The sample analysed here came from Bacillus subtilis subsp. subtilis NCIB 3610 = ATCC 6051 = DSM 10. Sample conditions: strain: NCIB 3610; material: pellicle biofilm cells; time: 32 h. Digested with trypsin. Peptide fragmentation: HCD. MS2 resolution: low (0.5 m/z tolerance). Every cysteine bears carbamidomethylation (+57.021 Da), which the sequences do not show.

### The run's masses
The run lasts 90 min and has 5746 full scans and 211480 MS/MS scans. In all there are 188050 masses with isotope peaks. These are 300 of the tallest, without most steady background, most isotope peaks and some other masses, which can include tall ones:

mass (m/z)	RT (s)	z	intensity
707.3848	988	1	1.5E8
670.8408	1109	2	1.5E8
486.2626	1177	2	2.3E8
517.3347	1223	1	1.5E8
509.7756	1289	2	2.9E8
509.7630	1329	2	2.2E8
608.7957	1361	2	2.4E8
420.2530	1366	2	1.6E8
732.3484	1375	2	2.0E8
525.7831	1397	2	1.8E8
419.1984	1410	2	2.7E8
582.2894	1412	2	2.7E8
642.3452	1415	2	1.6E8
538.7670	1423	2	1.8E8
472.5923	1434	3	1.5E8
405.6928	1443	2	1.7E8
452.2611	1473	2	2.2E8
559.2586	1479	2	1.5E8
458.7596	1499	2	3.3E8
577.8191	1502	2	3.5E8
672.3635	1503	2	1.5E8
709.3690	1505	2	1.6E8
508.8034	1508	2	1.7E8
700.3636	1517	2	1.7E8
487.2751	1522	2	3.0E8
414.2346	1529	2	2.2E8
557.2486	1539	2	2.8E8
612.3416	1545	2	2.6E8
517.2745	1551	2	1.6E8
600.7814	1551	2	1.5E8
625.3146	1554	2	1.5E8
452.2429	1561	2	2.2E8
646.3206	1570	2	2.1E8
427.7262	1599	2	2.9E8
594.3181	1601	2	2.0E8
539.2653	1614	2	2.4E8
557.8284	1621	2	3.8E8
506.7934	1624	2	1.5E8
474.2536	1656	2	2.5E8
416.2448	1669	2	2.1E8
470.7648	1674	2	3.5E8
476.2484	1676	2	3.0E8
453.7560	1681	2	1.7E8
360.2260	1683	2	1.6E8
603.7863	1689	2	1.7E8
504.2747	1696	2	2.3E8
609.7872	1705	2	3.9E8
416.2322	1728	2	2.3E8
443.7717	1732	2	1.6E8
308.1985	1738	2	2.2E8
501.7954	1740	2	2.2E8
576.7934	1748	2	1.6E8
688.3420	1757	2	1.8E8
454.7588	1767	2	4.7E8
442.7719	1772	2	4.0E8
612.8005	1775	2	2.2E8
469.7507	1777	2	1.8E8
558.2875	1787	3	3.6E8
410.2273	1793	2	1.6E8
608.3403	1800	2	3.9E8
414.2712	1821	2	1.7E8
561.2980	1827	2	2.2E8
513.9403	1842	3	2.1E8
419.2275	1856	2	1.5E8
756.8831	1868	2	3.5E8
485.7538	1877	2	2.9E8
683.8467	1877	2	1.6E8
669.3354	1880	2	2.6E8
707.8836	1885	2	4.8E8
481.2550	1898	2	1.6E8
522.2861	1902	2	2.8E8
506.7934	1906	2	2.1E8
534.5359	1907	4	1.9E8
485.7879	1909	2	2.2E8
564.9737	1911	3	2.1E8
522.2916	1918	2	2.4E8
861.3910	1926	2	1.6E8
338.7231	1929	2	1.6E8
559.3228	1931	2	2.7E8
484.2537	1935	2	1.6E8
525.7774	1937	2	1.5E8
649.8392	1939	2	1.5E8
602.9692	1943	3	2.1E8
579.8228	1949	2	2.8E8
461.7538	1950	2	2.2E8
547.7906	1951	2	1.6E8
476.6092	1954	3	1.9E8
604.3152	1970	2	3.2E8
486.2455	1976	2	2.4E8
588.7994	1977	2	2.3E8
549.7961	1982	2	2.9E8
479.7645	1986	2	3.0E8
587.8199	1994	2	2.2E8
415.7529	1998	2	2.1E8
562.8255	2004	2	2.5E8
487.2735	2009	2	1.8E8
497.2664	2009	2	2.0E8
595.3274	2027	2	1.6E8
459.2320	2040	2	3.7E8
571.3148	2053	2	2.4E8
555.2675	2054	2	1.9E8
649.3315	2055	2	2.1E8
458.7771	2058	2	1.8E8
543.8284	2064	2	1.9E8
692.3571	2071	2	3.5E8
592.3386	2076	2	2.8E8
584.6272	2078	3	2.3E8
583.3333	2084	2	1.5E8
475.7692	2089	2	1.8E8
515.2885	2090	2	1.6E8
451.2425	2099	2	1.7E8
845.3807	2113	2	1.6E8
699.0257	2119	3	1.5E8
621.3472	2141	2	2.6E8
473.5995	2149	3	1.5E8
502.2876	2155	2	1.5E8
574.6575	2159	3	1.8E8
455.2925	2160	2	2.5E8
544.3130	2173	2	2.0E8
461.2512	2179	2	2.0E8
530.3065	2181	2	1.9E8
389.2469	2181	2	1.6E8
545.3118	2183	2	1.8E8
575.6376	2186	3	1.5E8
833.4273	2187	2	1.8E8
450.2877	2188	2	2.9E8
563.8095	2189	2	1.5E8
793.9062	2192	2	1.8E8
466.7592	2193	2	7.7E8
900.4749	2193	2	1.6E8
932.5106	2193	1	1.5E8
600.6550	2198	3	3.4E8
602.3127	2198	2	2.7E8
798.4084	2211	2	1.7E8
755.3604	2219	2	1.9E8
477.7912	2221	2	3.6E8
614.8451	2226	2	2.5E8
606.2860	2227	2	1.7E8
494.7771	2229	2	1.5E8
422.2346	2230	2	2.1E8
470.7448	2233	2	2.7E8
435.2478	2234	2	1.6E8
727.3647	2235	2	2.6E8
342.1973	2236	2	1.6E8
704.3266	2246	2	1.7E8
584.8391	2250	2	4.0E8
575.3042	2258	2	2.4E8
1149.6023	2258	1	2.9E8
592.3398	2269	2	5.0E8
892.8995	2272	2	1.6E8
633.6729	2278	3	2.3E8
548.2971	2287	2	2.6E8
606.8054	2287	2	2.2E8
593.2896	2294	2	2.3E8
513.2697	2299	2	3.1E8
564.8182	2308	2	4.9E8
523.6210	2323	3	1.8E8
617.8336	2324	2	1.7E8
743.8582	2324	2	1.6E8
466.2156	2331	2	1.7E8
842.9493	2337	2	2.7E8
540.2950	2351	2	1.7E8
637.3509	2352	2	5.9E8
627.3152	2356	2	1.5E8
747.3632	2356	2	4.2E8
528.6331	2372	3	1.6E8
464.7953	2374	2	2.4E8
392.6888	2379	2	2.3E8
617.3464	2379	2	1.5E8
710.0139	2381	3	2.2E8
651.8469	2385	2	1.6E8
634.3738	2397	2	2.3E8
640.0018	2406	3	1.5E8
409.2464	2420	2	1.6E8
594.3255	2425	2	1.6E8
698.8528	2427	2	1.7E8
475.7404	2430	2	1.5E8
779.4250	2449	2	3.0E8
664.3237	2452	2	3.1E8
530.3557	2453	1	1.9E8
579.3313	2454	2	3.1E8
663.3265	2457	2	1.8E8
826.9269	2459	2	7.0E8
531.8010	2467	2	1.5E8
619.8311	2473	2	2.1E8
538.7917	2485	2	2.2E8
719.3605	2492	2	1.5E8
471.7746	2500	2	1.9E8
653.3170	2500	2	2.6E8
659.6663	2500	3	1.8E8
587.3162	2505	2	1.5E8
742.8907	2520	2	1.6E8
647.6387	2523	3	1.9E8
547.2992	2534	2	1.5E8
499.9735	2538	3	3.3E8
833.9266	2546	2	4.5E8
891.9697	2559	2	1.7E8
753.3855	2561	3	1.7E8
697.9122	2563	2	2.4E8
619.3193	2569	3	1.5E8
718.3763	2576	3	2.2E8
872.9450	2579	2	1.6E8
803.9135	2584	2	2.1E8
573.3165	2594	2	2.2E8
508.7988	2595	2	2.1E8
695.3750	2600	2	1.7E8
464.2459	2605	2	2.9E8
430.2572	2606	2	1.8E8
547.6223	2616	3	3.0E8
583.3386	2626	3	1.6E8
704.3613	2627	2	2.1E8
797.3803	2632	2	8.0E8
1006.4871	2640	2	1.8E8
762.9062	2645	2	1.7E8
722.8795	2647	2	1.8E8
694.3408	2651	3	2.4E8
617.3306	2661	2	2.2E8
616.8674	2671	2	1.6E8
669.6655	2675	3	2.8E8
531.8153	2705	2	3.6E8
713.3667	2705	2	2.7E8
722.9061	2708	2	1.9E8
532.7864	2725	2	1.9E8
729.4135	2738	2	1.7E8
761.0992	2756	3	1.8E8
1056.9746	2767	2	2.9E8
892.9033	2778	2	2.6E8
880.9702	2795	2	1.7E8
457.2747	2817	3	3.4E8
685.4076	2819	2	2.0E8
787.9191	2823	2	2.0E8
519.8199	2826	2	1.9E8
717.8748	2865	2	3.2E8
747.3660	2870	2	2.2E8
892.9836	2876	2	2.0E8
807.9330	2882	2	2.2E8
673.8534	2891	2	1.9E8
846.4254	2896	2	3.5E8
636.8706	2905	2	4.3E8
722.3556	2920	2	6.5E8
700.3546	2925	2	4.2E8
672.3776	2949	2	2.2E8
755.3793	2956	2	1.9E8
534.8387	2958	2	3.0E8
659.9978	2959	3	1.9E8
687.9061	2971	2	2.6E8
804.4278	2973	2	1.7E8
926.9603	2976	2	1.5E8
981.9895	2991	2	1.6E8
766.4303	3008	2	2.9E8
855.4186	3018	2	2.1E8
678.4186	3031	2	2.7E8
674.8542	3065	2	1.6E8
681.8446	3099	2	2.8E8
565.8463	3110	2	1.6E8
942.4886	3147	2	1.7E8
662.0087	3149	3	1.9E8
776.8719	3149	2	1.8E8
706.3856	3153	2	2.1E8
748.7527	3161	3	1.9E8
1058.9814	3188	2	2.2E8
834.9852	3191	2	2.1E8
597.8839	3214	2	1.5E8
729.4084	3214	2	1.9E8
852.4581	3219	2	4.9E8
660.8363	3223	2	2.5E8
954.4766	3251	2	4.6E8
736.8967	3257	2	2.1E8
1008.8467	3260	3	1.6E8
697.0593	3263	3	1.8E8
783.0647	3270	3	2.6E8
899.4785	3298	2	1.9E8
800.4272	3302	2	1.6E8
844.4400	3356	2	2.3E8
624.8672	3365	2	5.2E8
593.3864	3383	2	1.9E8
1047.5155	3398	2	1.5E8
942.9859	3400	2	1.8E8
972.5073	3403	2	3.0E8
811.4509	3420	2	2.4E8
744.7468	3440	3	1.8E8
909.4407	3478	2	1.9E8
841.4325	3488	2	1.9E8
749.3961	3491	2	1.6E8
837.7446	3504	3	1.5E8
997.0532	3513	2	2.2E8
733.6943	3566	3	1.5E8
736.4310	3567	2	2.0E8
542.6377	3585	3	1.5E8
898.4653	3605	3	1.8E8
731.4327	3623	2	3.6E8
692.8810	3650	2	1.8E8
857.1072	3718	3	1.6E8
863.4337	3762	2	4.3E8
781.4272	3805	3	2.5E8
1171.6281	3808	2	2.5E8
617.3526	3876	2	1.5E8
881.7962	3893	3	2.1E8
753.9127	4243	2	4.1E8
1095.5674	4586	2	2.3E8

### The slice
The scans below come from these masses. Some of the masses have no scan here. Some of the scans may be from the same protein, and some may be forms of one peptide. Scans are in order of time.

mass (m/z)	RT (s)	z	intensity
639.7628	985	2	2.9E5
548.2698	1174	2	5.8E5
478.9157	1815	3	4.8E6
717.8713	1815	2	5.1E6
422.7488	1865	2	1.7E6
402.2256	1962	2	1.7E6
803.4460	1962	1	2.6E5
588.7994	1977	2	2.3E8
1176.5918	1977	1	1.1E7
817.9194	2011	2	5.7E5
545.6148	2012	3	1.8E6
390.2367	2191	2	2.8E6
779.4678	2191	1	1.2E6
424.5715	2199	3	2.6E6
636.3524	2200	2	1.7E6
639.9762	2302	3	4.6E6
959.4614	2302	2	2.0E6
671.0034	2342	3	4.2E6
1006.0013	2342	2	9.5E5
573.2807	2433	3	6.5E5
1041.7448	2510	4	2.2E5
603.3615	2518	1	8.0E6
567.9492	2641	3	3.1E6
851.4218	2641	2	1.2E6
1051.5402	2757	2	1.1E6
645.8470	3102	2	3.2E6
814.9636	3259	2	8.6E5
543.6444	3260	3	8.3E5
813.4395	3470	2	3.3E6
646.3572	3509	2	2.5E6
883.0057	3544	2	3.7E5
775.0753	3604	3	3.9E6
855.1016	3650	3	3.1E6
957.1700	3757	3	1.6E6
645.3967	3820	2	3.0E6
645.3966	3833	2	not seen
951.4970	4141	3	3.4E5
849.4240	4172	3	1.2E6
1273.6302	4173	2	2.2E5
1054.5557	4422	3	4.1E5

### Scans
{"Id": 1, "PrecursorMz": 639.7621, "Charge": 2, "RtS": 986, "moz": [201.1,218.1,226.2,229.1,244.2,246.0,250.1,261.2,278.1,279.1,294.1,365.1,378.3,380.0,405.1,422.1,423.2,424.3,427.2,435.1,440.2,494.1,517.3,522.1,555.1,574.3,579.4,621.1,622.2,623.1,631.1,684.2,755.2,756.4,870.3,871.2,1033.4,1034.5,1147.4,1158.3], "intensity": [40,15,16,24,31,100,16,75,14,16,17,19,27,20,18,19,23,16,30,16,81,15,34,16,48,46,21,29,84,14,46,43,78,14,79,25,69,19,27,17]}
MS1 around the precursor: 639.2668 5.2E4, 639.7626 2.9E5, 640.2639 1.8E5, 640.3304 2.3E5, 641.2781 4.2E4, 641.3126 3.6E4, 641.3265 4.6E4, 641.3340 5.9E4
Hits: {"MNYDAEQHDR": "confident, 99%"}
Marked peaks: 427.2 is y3 | 555.1 is y4 | 684.2 is y5 | 755.2 is y6 | 378.3 is y6(2+) | 870.3 is y7 | 1033.4 is y8 | 517.3 is y8(2+) | 1147.4 is y9 | 574.3 is y9(2+) | 246.0 is b2 | 229.1 is b2-NH3 | 218.1 is a2 | 631.1 is parent-H2O(2+) | 871.2 is y7 isotope | 1034.5 is y8 isotope

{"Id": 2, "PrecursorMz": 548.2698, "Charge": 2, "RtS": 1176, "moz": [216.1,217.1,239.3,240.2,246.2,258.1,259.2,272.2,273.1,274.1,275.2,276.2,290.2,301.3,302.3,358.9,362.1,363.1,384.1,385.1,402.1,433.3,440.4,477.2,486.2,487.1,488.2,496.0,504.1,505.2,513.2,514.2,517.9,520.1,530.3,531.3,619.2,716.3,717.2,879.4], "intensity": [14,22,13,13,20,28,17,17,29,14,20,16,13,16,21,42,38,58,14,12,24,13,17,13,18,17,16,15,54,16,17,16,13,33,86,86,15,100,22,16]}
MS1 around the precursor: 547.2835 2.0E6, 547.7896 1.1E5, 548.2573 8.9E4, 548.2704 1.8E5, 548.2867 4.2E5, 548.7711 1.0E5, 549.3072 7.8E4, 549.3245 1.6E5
Hits: {"DTYPVSSAQK": "fairly confident, 95%"}
Marked peaks: 275.2 is y2 | 433.3 is y4 | 520.1 is y5 | 619.2 is y6 | 716.3 is y7 | 358.9 is y7(2+) | 879.4 is y8 | 440.4 is y8(2+) | 217.1 is b2 | 477.2 is b4 | 258.1 is y2-NH3 | 362.1 is b3-H2O | 717.2 is y7 isotope

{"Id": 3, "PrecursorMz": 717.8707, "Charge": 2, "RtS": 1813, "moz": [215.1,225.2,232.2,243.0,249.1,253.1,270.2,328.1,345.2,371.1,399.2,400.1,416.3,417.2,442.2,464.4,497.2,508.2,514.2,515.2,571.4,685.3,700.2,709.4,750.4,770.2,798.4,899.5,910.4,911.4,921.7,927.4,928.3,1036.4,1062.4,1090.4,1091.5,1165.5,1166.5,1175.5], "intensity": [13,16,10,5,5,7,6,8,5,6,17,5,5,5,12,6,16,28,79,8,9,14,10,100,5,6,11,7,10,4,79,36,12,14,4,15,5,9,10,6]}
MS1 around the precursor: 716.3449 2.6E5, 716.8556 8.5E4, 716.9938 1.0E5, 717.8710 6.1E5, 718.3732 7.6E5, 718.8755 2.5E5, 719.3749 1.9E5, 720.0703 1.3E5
Hits: {"RLEDGNIEYIGR": "confident, 99%"}
Marked peaks: 232.2 is y2 | 345.2 is y3 | 508.2 is y4 | 750.4 is y6 | 921.7 is y8 | 1036.4 is y9 | 1165.5 is y10 | 270.2 is b2 | 399.2 is b3 | 514.2 is b4 | 571.4 is b5 | 685.3 is b6 | 798.4 is b7 | 927.4 is b8 | 464.4 is b8(2+) | 1090.4 is b9 | 215.1 is y2-NH3 | 328.1 is y3-NH3 | 253.1 is b2-NH3 | 497.2 is b4-NH3 | 910.4 is b8-NH3 | 371.1 is a3 | 899.5 is a8 | 1062.4 is a9 | 1175.5 is a10 | 400.1 is b3 isotope | 515.2 is b4 isotope | 911.4 is b8-NH3 isotope | 928.3 is b8 isotope | 1091.5 is b9 isotope

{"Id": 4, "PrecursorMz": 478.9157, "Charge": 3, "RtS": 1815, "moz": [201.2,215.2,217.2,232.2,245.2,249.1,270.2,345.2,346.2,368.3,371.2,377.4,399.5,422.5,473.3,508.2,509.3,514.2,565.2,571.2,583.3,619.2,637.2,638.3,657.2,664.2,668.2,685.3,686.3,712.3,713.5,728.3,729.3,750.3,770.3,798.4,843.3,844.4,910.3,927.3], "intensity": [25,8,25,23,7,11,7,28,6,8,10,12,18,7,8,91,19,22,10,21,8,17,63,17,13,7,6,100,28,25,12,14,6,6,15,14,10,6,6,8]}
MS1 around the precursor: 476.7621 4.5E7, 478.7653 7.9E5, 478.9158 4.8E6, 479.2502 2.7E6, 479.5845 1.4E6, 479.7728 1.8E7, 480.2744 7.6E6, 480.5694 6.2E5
The same neutral mass as scan 3, at another charge and at about the same time. Shared peaks include scan 3's b5, b6, b7, b8, y2, y3, y4 and y6.
Hits: {"RLEDGNIEYIGR": "confident, 99%"}
Marked peaks: 232.2 is y2 | 345.2 is y3 | 508.2 is y4 | 637.2 is y5 | 750.3 is y6 | 583.3 is y10(2+) | 270.2 is b2 | 514.2 is b4 | 571.2 is b5 | 685.3 is b6 | 798.4 is b7 | 927.3 is b8 | 619.2 is y5-H2O | 668.2 is b6-NH3 | 910.3 is b8-NH3 | 371.2 is a3 | 509.3 is y4 isotope | 638.3 is y5 isotope | 686.3 is b6 isotope

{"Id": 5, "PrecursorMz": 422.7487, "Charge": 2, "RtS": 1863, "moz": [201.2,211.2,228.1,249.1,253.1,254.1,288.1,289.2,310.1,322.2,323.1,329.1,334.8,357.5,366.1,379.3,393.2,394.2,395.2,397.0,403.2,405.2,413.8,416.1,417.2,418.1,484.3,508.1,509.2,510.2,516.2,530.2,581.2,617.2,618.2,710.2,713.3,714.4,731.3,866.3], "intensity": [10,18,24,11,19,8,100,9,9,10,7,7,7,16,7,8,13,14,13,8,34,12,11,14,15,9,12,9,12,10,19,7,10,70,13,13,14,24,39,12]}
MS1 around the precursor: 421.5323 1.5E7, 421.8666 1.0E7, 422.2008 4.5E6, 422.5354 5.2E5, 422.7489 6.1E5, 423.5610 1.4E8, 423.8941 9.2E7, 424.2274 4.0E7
Hits: {"LNTIDLR": "confident, 98%"}
Marked peaks: 288.1 is y2 | 403.2 is y3 | 516.2 is y4 | 617.2 is y5 | 731.3 is y6 | 366.1 is y6(2+) | 228.1 is b2 | 329.1 is b3 | 713.3 is y6-H2O | 413.8 is parent-H2O(2+) | 618.2 is y5 isotope

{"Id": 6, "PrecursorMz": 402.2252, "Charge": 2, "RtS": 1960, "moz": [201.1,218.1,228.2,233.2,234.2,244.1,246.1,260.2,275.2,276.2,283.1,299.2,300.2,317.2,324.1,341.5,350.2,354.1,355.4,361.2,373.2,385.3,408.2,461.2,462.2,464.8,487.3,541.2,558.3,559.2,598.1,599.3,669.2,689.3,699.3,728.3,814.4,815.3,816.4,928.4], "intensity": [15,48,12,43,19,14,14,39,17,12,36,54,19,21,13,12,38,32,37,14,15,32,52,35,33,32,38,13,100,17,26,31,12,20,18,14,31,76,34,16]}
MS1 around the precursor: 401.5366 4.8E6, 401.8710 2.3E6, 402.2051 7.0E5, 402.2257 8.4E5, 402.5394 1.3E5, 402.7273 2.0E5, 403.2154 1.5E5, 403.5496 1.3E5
Hits: {"NMANLLK": "confident, 98%"}
Marked peaks: 260.2 is y2 | 373.2 is y3 | 487.3 is y4 | 244.1 is y4(2+) | 558.3 is y5 | 689.3 is y6 | 246.1 is b2 | 317.2 is b3 | 228.2 is b2-H2O | 299.2 is b3-H2O | 218.1 is a2 | 559.2 is y5 isotope

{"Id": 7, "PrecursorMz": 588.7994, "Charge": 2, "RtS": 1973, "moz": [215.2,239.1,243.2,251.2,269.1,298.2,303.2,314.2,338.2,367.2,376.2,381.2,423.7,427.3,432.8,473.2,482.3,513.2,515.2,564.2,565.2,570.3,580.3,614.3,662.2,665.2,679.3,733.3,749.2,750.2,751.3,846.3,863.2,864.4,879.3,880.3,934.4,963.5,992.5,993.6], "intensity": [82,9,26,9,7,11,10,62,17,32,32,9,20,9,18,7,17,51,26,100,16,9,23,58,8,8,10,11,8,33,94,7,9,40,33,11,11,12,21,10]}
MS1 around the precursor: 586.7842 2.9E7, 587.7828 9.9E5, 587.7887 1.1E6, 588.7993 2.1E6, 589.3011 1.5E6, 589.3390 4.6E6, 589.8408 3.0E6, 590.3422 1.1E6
Hits: {"ALLEADPEYR": "fairly confident, 90%", "ELANSFPDGVK": "doubtful, 5%"}
The fragments do not clearly separate these candidates.
Marked peaks (best match): 338.2 is y2 | 564.2 is y4 | 679.3 is y5 | 750.2 is y6 | 879.3 is y7 | 992.5 is y8 | 298.2 is b3 | 427.3 is b4 | 662.2 is y5-NH3 | 733.3 is y6-NH3 | 565.2 is y4 isotope | 880.3 is y7 isotope | 993.6 is y8 isotope

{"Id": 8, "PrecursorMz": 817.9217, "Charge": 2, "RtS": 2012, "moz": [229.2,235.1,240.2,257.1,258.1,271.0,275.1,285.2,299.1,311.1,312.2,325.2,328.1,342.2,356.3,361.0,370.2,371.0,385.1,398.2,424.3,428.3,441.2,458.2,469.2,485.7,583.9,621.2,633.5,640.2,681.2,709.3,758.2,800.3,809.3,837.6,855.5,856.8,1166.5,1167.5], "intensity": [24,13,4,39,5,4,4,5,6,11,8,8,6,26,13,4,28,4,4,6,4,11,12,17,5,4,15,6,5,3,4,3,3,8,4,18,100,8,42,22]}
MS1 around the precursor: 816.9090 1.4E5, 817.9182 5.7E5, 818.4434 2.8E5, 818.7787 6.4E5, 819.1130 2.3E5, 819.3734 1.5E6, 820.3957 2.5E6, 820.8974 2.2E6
Hits: {"AGGAIVPVDPHYPADR": "confident, 99%"}
Marked peaks: 361.0 is y3 | 458.2 is y4 | 621.2 is y5 | 758.2 is y6 | 855.5 is y7 | 485.7 is y8(2+) | 1166.5 is y10 | 583.9 is y10(2+) | 633.5 is y11(2+) | 257.1 is b4 | 370.2 is b5 | 469.2 is b6 | 441.2 is y4-NH3 | 229.2 is a4 | 342.2 is a5 | 371.0 is b5 isotope | 1167.5 is y10 isotope

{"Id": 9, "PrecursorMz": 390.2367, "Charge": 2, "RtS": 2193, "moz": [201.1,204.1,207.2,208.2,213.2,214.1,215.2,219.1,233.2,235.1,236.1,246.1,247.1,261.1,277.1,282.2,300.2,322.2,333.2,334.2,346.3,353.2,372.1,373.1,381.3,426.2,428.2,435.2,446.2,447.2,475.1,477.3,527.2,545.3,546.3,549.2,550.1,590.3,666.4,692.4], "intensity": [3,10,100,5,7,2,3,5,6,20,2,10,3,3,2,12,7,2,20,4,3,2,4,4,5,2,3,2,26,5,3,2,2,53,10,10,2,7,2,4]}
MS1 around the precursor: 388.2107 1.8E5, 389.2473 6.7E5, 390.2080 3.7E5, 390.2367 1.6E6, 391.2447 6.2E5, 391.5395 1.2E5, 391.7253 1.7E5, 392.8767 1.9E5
Hits: {"SFVLSVK": "confident, 99%"}
Marked peaks: 246.1 is y2 | 333.2 is y3 | 446.2 is y4 | 545.3 is y5 | 692.4 is y6 | 235.1 is b2 | 447.2 is b4 | 428.2 is y4-H2O | 527.2 is y5-H2O | 207.2 is a2 | 381.3 is parent-H2O(2+) | 546.3 is y5 isotope

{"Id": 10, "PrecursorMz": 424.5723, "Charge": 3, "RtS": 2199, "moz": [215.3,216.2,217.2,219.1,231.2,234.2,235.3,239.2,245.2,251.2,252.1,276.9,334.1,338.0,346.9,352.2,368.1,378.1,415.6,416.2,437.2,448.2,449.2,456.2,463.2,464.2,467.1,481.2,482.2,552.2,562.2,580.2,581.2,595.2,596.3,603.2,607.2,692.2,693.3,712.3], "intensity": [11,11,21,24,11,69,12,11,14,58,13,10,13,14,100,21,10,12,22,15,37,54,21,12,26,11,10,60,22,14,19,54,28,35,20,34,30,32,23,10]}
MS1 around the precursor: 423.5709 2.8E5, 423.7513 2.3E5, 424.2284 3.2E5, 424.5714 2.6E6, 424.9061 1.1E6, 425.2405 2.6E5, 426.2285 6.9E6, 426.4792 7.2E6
Hits: {"IHTEVPFTLSK": "confident, 99%"}
Marked peaks: 234.2 is y2 | 448.2 is y4 | 595.2 is y5 | 692.2 is y6 | 346.9 is y6(2+) | 251.2 is b2 | 352.2 is b3 | 481.2 is b4 | 334.1 is b3-H2O | 463.2 is b8(2+) or b4-H2O | 580.2 is b5 or y10(2+) | 449.2 is y4 isotope | 482.2 is b4 isotope

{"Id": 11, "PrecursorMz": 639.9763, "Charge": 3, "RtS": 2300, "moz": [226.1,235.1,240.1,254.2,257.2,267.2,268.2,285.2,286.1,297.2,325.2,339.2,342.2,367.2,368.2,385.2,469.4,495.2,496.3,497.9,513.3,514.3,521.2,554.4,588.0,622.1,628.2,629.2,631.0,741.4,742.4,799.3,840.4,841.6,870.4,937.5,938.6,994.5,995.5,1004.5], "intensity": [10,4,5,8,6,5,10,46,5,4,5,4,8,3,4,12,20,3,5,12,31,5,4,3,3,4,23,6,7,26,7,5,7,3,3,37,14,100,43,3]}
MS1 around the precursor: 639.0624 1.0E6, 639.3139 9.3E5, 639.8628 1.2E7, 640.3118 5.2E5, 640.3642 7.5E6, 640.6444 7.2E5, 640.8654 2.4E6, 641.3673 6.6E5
Hits: {"TPDAHAVIDQACSLTYR": "fairly confident, 90%"}
Marked peaks: 799.3 is y6 | 870.4 is y7 | 385.2 is b4 | 367.2 is b4-H2O

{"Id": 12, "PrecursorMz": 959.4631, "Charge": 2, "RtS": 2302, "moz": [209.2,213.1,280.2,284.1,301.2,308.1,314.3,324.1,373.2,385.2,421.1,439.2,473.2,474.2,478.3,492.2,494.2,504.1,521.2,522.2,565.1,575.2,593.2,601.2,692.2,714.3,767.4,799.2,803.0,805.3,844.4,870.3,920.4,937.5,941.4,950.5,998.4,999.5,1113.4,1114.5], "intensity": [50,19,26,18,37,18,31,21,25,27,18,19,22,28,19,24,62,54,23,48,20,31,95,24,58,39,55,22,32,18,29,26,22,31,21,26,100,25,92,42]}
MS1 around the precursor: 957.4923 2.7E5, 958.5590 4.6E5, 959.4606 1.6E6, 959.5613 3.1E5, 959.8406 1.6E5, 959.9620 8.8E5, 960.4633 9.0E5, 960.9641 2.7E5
Same neutral mass as scan 11, in a different charge state and at about the same time. Recurring here: that scan's b4, y6 and y7.
Hits: {"TPDAHAVIDQACSLTYR": "confident, 99%"}
Marked peaks: 439.2 is y3 | 799.2 is y6 | 870.3 is y7 | 998.4 is y8 | 1113.4 is y9 | 767.4 is y13(2+) | 803.0 is y14(2+) | 314.3 is b3 | 385.2 is b4 | 522.2 is b5 | 593.2 is b6 | 692.2 is b7 | 805.3 is b8 | 920.4 is b9 | 421.1 is y3-H2O | 504.1 is b5-H2O | 575.2 is b6-H2O | 494.2 is a5 | 565.1 is a6 | 950.5 is parent-H2O(2+) | 999.5 is y8 isotope | 1114.5 is y9 isotope

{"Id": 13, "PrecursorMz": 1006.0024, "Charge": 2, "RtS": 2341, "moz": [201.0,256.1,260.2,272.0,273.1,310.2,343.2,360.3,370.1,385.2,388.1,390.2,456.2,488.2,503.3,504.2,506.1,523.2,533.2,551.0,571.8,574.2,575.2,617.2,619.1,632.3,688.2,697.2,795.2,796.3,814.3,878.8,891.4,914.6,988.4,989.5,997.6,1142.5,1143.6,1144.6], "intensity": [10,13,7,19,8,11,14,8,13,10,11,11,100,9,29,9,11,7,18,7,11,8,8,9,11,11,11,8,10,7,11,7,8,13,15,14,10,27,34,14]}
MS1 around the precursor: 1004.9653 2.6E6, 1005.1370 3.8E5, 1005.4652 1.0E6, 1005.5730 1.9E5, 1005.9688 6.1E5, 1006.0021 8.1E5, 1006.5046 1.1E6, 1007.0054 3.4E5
Hits: {"LAAEAYSYHPLYEIQSR": "confident, 99%"}
Marked peaks: 390.2 is y3 | 503.3 is y4 | 632.3 is y5 | 1142.5 is y9 | 571.8 is y9(2+) | 814.3 is y13(2+) | 878.8 is y14(2+) | 256.1 is b3 | 385.2 is b4 | 456.2 is b5 | 891.4 is y7-NH3 | 688.2 is b7-H2O | 988.4 is b9-H2O or y8-NH3 | 504.2 is y4 isotope

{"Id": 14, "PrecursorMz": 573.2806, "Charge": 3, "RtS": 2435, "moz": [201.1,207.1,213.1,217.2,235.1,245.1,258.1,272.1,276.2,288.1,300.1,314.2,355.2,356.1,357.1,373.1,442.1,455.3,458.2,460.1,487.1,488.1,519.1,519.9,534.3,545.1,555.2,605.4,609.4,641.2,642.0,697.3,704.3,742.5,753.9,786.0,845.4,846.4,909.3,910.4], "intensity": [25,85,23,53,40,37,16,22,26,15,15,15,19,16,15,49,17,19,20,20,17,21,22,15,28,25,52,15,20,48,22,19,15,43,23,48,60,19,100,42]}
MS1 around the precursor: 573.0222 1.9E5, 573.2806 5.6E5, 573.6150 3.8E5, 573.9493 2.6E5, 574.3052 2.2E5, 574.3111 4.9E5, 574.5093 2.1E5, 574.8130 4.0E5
Hits: {"FSSDPFKPDVIM[Oxidation]YR": "confident, 99%"}
Marked peaks: 697.3 is y5 | 909.3 is y7 | 455.3 is y7(2+) | 519.1 is y8(2+) | 641.2 is y10(2+) | 742.5 is y12(2+) | 786.0 is y13(2+) | 235.1 is b2 | 534.3 is b5 | 217.2 is b2-H2O | 207.1 is a2 | 910.4 is y7 isotope

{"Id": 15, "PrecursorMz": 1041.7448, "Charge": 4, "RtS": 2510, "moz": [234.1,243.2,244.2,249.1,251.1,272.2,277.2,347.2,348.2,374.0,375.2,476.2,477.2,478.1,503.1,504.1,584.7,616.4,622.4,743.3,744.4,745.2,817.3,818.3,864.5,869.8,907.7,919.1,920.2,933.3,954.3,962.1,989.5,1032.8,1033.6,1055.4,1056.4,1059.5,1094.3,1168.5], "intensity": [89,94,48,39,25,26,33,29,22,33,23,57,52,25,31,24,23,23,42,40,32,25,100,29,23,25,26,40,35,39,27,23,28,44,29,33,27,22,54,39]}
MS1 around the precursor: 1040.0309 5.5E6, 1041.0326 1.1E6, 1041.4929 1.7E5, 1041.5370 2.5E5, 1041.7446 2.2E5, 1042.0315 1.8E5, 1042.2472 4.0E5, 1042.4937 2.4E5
Hits: {"YILHDCGCSHVVSQAHLPSSLEDNYIITHPEDIESK": "fairly confident, 90%"}
Marked peaks: 234.1 is y2 | 476.2 is y4 | 817.3 is y7 | 954.3 is y8 | 1055.4 is y9 | 1168.5 is y10 | 584.7 is y10(2+) | 1094.3 is y19(2+) | 277.2 is b2 | 622.4 is b10(2+) | 864.5 is b15(2+) | 933.3 is b16(2+) | 989.5 is b17(2+) | 907.7 is b24(3+) | 249.1 is a2 | 818.3 is y7 isotope | 1056.4 is y9 isotope

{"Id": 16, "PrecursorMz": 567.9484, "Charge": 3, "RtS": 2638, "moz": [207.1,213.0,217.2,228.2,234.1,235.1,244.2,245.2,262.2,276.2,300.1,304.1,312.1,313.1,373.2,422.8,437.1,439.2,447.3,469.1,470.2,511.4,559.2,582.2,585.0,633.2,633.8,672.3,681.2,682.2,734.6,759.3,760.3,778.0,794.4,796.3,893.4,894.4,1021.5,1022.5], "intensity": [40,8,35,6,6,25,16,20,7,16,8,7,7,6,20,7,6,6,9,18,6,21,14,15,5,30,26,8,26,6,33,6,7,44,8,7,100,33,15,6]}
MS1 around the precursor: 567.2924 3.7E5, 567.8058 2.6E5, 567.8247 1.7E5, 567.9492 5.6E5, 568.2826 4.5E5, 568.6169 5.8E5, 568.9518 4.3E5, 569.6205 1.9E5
Against scan 14, this peptide measures about 16.00 Da lighter. The peaks in common include scan 14's b2. Shifted by that mass, divided by the ion's charge: that scan's y7 to 893.4, y7(2+) to 447.3, y10(2+) to 633.2, y12(2+) to 734.6, y13(2+) to 778.0.
Hits: {"FSSDPFKPDVIMYR": "confident, 99%"}
Marked peaks: 469.1 is y3 | 582.2 is y4 | 796.3 is y6 | 893.4 is y7 | 447.3 is y7(2+) | 585.0 is y9(2+) | 633.2 is y10(2+) | 734.6 is y12(2+) | 778.0 is y13(2+) | 235.1 is b2 | 437.1 is b4 | 304.1 is b3-H2O | 207.1 is a2 | 511.4 is y8(2+) or b9(2+) | 681.2 is b6 or y5 | 1021.5 is y8 or b9 | 470.2 is y3 isotope | 894.4 is y7 isotope

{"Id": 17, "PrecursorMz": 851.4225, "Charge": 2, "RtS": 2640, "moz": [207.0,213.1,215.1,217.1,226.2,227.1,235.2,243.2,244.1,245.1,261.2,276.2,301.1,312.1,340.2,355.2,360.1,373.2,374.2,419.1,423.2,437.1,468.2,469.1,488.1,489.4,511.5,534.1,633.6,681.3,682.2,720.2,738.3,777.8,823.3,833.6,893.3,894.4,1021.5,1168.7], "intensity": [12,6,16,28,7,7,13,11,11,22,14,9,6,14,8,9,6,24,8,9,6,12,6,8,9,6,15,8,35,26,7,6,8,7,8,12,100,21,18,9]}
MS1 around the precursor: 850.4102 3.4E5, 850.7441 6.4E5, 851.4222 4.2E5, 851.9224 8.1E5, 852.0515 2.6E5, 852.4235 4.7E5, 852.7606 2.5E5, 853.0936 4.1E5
The same neutral mass as scan 16, in a different charge state and at about the same time. Shared peaks include that scan's b2, b4, y3, y7, y10(2+) and y13(2+).
Hits: {"FSSDPFKPDVIMYR": "confident, 99%"}
Marked peaks: 469.1 is y3 | 893.3 is y7 | 1168.7 is y9 | 633.6 is y10(2+) | 777.8 is y13(2+) | 235.2 is b2 | 437.1 is b4 | 534.1 is b5 | 217.1 is b2-H2O | 419.1 is b4-H2O | 207.0 is a2 | 511.5 is y8(2+) or b9(2+) | 681.3 is y5 or b6 | 1021.5 is y8 or b9 | 894.4 is y7 isotope

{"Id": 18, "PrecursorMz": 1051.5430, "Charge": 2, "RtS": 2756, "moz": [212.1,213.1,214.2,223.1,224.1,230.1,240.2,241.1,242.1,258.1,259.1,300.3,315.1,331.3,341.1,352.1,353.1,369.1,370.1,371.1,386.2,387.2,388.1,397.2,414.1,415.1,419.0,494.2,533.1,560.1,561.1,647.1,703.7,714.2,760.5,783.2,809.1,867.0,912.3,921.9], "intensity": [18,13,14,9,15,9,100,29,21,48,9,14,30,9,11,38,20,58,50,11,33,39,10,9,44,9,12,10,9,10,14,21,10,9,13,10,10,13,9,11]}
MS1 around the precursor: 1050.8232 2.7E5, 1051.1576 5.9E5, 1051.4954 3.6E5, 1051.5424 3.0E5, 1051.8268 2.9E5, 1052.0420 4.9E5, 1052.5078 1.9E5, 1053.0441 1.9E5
Hits: {"QLQPCGVPGELYISGASVAR": "fairly confident, 90%"}
Marked peaks: 560.1 is y6 | 647.1 is y7 | 760.5 is y8 | 867.0 is y17(2+) | 783.2 is b7 | 224.1 is b2-H2O | 352.1 is b3-H2O | 214.2 is a2

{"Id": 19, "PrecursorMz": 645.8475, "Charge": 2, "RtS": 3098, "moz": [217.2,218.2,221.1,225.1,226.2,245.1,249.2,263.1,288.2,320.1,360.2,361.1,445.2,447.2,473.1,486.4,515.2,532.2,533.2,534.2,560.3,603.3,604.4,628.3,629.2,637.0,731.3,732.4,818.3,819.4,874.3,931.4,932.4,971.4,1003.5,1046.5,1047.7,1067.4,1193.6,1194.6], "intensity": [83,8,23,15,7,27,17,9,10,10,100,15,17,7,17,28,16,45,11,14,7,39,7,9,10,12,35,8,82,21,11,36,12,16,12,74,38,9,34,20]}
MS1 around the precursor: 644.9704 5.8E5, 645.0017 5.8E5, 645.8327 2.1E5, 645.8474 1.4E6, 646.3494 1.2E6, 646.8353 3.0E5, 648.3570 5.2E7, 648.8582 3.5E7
Hits: {"PFDLSQAPLFR": "confident, 99%"}
Marked peaks: 532.2 is y4 | 603.3 is y5 | 731.3 is y6 | 818.3 is y7 | 931.4 is y8 | 1046.5 is y9 | 1193.6 is y10 | 245.1 is b2 | 360.2 is b3 | 473.1 is b4 | 560.3 is b5 | 515.2 is y4-NH3 | 217.2 is a2 | 445.2 is a4 | 637.0 is parent-H2O(2+) | 361.1 is b3 isotope | 533.2 is y4 isotope | 604.4 is y5 isotope | 732.4 is y6 isotope | 819.4 is y7 isotope | 932.4 is y8 isotope | 1047.7 is y9 isotope | 1194.6 is y10 isotope

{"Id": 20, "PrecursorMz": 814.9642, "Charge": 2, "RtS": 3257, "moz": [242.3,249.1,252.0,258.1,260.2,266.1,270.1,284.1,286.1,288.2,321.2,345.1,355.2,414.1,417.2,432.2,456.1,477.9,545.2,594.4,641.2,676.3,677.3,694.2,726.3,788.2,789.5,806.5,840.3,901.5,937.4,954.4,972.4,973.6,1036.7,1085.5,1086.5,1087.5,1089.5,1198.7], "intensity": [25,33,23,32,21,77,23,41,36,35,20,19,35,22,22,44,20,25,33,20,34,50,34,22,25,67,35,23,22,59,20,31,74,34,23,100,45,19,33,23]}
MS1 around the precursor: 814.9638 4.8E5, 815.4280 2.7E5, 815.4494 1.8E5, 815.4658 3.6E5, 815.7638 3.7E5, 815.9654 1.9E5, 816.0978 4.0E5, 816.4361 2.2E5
Hits: {"HQTNIVFLPTAFIK": "fairly confident, 90%"}
Marked peaks: 260.2 is y2 | 676.3 is y6 | 789.5 is y7 | 266.1 is b2 | 594.4 is b5 | 840.3 is b7 | 242.3 is y2-H2O | 249.1 is b2-NH3

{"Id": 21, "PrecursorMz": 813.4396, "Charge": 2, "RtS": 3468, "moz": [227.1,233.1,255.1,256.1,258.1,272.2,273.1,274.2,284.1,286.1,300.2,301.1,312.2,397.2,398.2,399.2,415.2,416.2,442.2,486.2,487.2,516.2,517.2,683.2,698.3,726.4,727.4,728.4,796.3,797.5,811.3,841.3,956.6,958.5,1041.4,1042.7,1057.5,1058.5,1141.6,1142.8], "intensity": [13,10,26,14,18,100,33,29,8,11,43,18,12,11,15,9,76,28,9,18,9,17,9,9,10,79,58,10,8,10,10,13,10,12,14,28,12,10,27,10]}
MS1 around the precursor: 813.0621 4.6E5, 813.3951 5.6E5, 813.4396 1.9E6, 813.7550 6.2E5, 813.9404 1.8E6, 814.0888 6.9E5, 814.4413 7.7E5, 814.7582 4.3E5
Hits: {"WIWVDSIPLTPNGK": "fairly confident, 90%"}
Marked peaks: 415.2 is y4 | 516.2 is y5 | 726.4 is y7 | 1041.4 is y10 | 300.2 is b2 | 486.2 is b3 | 397.2 is y4-H2O | 398.2 is y4-NH3 | 272.2 is a2 | 416.2 is y4 isotope

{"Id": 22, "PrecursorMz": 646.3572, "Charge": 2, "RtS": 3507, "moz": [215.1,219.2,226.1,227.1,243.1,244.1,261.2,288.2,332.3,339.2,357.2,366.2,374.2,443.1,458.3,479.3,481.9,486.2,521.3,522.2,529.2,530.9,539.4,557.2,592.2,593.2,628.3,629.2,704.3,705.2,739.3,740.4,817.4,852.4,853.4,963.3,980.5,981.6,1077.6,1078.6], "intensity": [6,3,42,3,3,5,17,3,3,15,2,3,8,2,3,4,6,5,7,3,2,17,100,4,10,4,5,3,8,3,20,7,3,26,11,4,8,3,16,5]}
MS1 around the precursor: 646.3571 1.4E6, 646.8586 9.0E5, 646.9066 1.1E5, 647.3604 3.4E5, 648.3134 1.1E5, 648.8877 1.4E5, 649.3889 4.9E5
Hits: {"DVPQLFAFINK": "confident, 99%"}
Marked peaks: 261.2 is y2 | 374.2 is y3 | 521.3 is y4 | 592.2 is y5 | 739.3 is y6 | 852.4 is y7 | 980.5 is y8 | 1077.6 is y9 | 539.4 is y9(2+) | 215.1 is b2 | 243.1 is y2-H2O | 244.1 is y2-NH3 | 357.2 is y3-NH3 | 522.2 is y4 isotope | 593.2 is y5 isotope | 740.4 is y6 isotope | 853.4 is y7 isotope | 981.6 is y8 isotope | 1078.6 is y9 isotope

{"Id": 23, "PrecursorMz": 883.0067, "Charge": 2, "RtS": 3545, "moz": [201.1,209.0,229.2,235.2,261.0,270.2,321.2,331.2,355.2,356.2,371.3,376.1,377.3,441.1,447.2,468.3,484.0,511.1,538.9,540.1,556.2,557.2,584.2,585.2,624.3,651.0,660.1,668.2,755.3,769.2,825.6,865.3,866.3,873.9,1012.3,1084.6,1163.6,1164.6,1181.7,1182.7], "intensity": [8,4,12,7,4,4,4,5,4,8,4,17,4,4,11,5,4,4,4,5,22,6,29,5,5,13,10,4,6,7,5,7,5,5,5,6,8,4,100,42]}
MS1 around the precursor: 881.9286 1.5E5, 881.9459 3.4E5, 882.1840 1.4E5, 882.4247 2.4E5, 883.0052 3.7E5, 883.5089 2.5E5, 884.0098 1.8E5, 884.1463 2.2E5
Hits: {"DIFAHPTVEGLALIIR": "confident, 99%"}
Marked peaks: 1084.6 is y10 | 1181.7 is y11 | 660.1 is y12(2+) | 825.6 is y15(2+) | 229.2 is b2 | 376.1 is b3 | 447.2 is b4 | 584.2 is b5 | 270.2 is y2-H2O | 1163.6 is y11-H2O | 651.0 is y12-H2O(2+) | 201.1 is a2 | 556.2 is a5 | 873.9 is parent-H2O(2+) | 377.3 is b3 isotope | 1182.7 is y11 isotope

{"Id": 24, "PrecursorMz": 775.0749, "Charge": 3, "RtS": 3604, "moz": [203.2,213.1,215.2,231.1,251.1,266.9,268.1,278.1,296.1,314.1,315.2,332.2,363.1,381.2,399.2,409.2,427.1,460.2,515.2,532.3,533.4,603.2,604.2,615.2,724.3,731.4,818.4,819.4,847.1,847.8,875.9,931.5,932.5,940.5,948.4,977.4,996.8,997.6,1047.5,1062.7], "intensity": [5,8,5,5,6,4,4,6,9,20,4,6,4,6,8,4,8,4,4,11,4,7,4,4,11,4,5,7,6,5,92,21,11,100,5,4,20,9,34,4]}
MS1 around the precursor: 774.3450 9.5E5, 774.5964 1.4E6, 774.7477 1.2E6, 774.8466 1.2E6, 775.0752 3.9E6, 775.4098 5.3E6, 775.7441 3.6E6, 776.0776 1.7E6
Relative to scan 19, this peptide measures about 1032.52 Da heavier. The peaks in common include that scan's y4, y6, y7 and y8.
Hits: {"ETTIEGFVRPFDLSQAPLFR": "confident, 99%"}
Marked peaks: 532.3 is y4 | 731.4 is y6 | 818.4 is y7 | 931.5 is y8 | 724.3 is y12(2+) | 847.1 is y14(2+) | 875.9 is y15(2+) | 940.5 is y16(2+) | 996.8 is y17(2+) | 1047.5 is y18(2+) | 231.1 is b2 | 332.2 is b3 | 213.1 is b2-H2O | 314.1 is b3-H2O | 427.1 is b4-H2O | 203.2 is a2 | 533.4 is y4 isotope | 932.5 is y8 isotope

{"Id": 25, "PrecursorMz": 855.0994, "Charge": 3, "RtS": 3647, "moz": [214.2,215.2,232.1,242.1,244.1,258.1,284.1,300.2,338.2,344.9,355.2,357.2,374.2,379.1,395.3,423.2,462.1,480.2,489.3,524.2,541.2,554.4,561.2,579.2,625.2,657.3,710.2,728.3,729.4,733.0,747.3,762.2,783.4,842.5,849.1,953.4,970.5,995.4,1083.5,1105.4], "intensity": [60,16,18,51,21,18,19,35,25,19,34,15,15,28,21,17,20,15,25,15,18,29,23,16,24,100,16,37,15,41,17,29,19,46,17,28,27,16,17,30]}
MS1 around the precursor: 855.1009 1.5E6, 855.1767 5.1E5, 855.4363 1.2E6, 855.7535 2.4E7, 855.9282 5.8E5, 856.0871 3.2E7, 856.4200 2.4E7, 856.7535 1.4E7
Hits: {"QLIGEITDQTPVYETIHAMFEK": "fairly confident, 90%"}
Marked peaks: 423.2 is y3 | 625.2 is y5 | 762.2 is y6 | 1105.4 is y9 | 733.0 is y12(2+) | 783.4 is y13(2+) | 242.1 is b2 | 355.2 is b3 | 541.2 is b5 | 258.1 is y2-H2O | 338.2 is b3-NH3 | 524.2 is b5-NH3 | 214.2 is a2 | 970.5 is a9 or b17(2+) | 849.1 is parent-H2O(3+)

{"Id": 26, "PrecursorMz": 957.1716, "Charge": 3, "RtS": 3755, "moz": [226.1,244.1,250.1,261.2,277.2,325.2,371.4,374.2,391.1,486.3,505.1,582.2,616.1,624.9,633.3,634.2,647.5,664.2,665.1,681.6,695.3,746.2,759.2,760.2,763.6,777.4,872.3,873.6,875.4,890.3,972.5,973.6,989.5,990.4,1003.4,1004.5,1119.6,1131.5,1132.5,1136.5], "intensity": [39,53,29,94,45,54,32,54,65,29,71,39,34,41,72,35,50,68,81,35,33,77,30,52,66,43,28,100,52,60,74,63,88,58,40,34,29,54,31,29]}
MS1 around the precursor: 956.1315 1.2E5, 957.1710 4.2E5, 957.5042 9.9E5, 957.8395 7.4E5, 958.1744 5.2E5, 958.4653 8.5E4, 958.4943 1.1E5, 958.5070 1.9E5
Hits: {"QGLIDHILVFENYPVQQEIQMLNK": "confident, 99%"}
Marked peaks: 261.2 is y2 | 374.2 is y3 | 505.1 is y4 | 633.3 is y5 | 875.4 is y7 | 1003.4 is y8 | 1131.5 is y9 | 664.2 is b6 | 777.4 is b7 | 890.3 is b8 | 989.5 is b9 | 1136.5 is b10 | 759.2 is b7-H2O | 872.3 is b8-H2O | 486.3 is b9-H2O(2+) | 746.2 is y6 or y12(2+) | 634.2 is y5 isotope | 1132.5 is y9 isotope

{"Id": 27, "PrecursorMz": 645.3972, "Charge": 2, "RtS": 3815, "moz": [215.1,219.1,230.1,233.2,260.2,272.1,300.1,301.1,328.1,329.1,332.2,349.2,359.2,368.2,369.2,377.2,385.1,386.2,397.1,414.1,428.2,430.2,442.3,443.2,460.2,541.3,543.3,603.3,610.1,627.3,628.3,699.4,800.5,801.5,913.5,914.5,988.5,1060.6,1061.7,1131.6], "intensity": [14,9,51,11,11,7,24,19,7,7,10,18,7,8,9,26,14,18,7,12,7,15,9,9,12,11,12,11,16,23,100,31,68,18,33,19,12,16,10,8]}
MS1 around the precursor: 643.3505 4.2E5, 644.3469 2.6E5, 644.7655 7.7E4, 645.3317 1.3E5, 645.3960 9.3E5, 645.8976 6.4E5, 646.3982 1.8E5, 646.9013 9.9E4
Hits: {"SAAFITGVLGILK": "confident, 99%"}
Marked peaks: 260.2 is y2 | 430.2 is y4 | 543.3 is y5 | 699.4 is y7 | 800.5 is y8 | 913.5 is y9 | 1060.6 is y10 | 1131.6 is y11 | 230.1 is b3 | 377.2 is b4 | 359.2 is b4-H2O | 349.2 is a4 | 801.5 is y8 isotope | 914.5 is y9 isotope | 1061.7 is y10 isotope

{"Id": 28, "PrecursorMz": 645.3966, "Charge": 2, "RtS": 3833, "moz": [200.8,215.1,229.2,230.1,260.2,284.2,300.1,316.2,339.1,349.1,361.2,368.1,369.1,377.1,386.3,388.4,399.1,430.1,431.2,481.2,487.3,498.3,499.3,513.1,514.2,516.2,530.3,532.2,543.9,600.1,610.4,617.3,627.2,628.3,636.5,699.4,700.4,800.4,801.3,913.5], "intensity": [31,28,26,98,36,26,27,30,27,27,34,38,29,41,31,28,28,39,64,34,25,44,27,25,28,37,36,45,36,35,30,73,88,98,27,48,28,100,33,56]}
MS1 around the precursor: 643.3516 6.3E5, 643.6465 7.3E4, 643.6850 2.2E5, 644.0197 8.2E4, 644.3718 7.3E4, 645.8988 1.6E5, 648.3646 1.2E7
Same precursor as scan 27 and at about the same time. Recurring here: scan 27's b3, b4, y2, y4, y7, y8 and y9.
Hits: {"SAAFITGVLGILK": "confident, 99%"}
Marked peaks: 260.2 is y2 | 430.1 is y4 | 699.4 is y7 | 800.4 is y8 | 913.5 is y9 | 230.1 is b3 | 377.1 is b4 | 349.1 is a4 | 636.5 is parent-H2O(2+) | 700.4 is y7 isotope | 801.3 is y8 isotope

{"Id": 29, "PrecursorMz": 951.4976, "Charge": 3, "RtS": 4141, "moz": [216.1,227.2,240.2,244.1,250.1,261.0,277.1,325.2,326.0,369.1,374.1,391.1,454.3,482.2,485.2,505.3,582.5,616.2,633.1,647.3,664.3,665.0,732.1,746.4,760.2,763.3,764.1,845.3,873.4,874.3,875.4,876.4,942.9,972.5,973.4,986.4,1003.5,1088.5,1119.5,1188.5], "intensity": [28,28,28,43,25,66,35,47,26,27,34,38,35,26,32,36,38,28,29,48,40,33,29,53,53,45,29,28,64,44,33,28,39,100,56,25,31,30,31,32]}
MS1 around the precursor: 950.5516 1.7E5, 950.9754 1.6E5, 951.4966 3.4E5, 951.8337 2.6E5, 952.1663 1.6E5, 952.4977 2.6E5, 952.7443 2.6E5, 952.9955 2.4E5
Against scan 26, this peptide measures about 17.02 Da lighter. Recurring here: scan 26's y2, y3, y4, y5, y7 and y8. Moved by the same mass: scan 26's b6 to 647.3, b7 to 760.2, b8 to 873.4, b9 to 972.5, b10 to 1119.5.
Hits: {"[Gln->pyro-Glu]-QGLIDHILVFENYPVQQEIQMLNK": "confident, 99%"}
Marked peaks: 261.0 is y2 | 374.1 is y3 | 505.3 is y4 | 633.1 is y5 | 746.4 is y6 | 875.4 is y7 | 1003.5 is y8 | 664.3 is y11(2+) | 647.3 is b6 | 760.2 is b7 | 873.4 is b8 | 972.5 is b9 | 1119.5 is b10 | 763.3 is b13(2+) | 986.4 is y8-NH3 | 482.2 is a5 | 874.3 is b8 isotope | 973.4 is b9 isotope

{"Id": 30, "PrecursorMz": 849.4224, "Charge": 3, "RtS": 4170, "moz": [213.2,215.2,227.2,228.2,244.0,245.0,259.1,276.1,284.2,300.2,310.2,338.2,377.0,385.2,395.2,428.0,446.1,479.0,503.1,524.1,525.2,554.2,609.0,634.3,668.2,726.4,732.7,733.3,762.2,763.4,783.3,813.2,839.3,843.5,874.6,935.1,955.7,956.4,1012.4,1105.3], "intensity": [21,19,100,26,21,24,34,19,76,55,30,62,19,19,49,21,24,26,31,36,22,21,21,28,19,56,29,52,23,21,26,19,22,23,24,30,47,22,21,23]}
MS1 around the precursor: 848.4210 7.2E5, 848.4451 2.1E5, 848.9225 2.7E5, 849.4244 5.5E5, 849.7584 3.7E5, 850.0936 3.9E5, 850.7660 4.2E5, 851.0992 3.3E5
Against scan 25, this peptide measures about 17.03 Da lighter. Recurring here: scan 25's y6, y9, y12(2+) and y13(2+). Shifted by that mass: that scan's b3 to 338.2, b5 to 524.1.
Hits: {"[Gln->pyro-Glu]-QLIGEITDQTPVYETIHAMFEK": "confident, 99%"}
Marked peaks: 276.1 is y2 | 554.2 is y4 | 762.2 is y6 | 1105.3 is y9 | 733.3 is y12(2+) | 783.3 is y13(2+) | 955.7 is y16(2+) | 1012.4 is y17(2+) | 338.2 is b3 | 395.2 is b4 | 524.1 is b5 | 377.0 is b4-H2O | 310.2 is a3 | 843.5 is parent-H2O(3+)

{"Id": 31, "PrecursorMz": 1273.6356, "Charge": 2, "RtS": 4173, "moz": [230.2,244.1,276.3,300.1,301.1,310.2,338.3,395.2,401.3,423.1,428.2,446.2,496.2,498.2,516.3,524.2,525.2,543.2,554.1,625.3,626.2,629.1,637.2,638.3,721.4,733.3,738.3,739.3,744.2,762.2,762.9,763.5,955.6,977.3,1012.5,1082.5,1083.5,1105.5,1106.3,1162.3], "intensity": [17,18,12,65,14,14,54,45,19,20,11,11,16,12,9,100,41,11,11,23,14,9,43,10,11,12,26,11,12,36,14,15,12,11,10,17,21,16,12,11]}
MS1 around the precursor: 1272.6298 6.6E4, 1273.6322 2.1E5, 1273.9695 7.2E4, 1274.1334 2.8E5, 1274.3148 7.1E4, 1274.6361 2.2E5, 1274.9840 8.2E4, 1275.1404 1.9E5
The same neutral mass as scan 30, in a different charge state and at about the same time. The peaks in common include scan 30's b3, b4, b5, y4, y6, y9, y12(2+) and y16(2+).
Hits: {"[Gln->pyro-Glu]-QLIGEITDQTPVYETIHAMFEK": "confident, 99%"}
Marked peaks: 423.1 is y3 | 554.1 is y4 | 625.3 is y5 | 762.2 is y6 | 1105.5 is y9 | 733.3 is y12(2+) | 955.6 is y16(2+) | 338.3 is b3 | 395.2 is b4 | 524.2 is b5 | 637.2 is b6 | 738.3 is b7 | 1082.5 is b10 | 721.4 is b7-NH3 | 310.2 is a3 | 496.2 is a5 | 525.2 is b5 isotope | 638.3 is b6 isotope | 739.3 is b7 isotope | 1106.3 is y9 isotope

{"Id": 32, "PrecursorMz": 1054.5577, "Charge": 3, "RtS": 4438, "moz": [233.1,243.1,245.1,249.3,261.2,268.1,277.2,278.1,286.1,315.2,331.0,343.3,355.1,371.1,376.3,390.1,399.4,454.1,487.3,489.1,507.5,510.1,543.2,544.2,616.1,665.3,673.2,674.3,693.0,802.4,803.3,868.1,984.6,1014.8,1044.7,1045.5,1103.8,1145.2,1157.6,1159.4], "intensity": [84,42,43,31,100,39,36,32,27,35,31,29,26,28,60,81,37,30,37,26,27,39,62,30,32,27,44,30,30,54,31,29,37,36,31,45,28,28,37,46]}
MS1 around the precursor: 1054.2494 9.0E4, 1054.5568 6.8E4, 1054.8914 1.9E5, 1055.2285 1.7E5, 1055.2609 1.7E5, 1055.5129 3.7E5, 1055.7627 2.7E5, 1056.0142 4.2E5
Hits: {"IYVLQQLDEGVAYNMPAVLELEGALDVAK": "fairly confident, 90%"}
Marked peaks: 616.1 is y6 | 673.2 is y7 | 802.4 is y8 | 1044.7 is y10 | 1157.6 is y11 | 277.2 is b2 | 376.3 is b3 | 489.1 is b4 | 1159.4 is b10 | 665.3 is b12(2+) | 249.3 is a2 | 803.3 is y8 isotope

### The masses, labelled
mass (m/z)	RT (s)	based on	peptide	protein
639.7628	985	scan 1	MNYDAEQHDR	ppsD
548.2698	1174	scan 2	DTYPVSSAQK	ppsD
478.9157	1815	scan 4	RLEDGNIEYIGR	ppsD
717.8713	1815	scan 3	RLEDGNIEYIGR	ppsD
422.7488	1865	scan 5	LNTIDLR	ppsD
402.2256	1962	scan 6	NMANLLK	ppsD
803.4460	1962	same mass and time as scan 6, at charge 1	NMANLLK	ppsD
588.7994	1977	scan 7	ALLEADPEYR	rpsI
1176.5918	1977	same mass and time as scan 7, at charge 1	ALLEADPEYR	rpsI
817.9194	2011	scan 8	AGGAIVPVDPHYPADR	ppsD
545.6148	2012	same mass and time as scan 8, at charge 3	AGGAIVPVDPHYPADR	ppsD
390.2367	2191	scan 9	SFVLSVK	ppsD
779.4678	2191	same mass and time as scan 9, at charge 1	SFVLSVK	ppsD
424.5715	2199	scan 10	IHTEVPFTLSK	ppsD
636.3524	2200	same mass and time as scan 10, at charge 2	IHTEVPFTLSK	ppsD
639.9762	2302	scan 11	TPDAHAVIDQACSLTYR	ppsD
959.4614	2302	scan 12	TPDAHAVIDQACSLTYR	ppsD
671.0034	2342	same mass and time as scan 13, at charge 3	LAAEAYSYHPLYEIQSR	ppsD
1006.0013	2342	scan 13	LAAEAYSYHPLYEIQSR	ppsD
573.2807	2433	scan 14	FSSDPFKPDVIM[Oxidation]YR	ppsD
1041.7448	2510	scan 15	YILHDCGCSHVVSQAHLPSSLEDNYIITHPEDIESK	ppsD
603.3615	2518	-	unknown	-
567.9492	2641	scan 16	FSSDPFKPDVIMYR	ppsD
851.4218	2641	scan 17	FSSDPFKPDVIMYR	ppsD
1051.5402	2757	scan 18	QLQPCGVPGELYISGASVAR	ppsD
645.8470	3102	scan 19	PFDLSQAPLFR	ppsD (or a close relative)
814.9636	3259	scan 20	HQTNIVFLPTAFIK	ppsD
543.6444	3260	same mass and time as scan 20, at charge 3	HQTNIVFLPTAFIK	ppsD
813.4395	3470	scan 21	WIWVDSIPLTPNGK	ppsD
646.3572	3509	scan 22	DVPQLFAFINK	ppsD
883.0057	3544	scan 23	DIFAHPTVEGLALIIR	ppsD
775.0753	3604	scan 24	ETTIEGFVRPFDLSQAPLFR	ppsD
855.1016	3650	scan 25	QLIGEITDQTPVYETIHAMFEK	ppsD
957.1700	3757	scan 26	QGLIDHILVFENYPVQQEIQMLNK	ppsD
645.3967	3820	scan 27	SAAFITGVLGILK	ppsD
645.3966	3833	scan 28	SAAFITGVLGILK	ppsD
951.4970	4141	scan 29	[Gln->pyro-Glu]-QGLIDHILVFENYPVQQEIQMLNK	ppsD
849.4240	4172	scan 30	[Gln->pyro-Glu]-QLIGEITDQTPVYETIHAMFEK	ppsD
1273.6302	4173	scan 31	[Gln->pyro-Glu]-QLIGEITDQTPVYETIHAMFEK	ppsD
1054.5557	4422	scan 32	IYVLQQLDEGVAYNMPAVLELEGALDVAK	ppsD

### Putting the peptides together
- Scans 1, 2, 3, 4, 5, 6, 8, 9, 10, 11, 12, 13, 14, 15, 16, 17, 18, 19, 20, 21, 22, 23, 24, 25, 26, 27, 28, 29, 30, 31 and 32: 23 peptides of Plipastatin synthase subunit D (ppsD, P94459). These scans cover residues 322-338, 343-366, 403-419, 450-471, 476-492, 523-551, 554-589, 626-632, 681-705, 794-813, 826-839, 846-857, 911-917, 933-946, 1023-1038, 1055-1064, 1066-1094 and 1125-1155 of its 3603 residues. 1 of the peptides could also come from a close relative.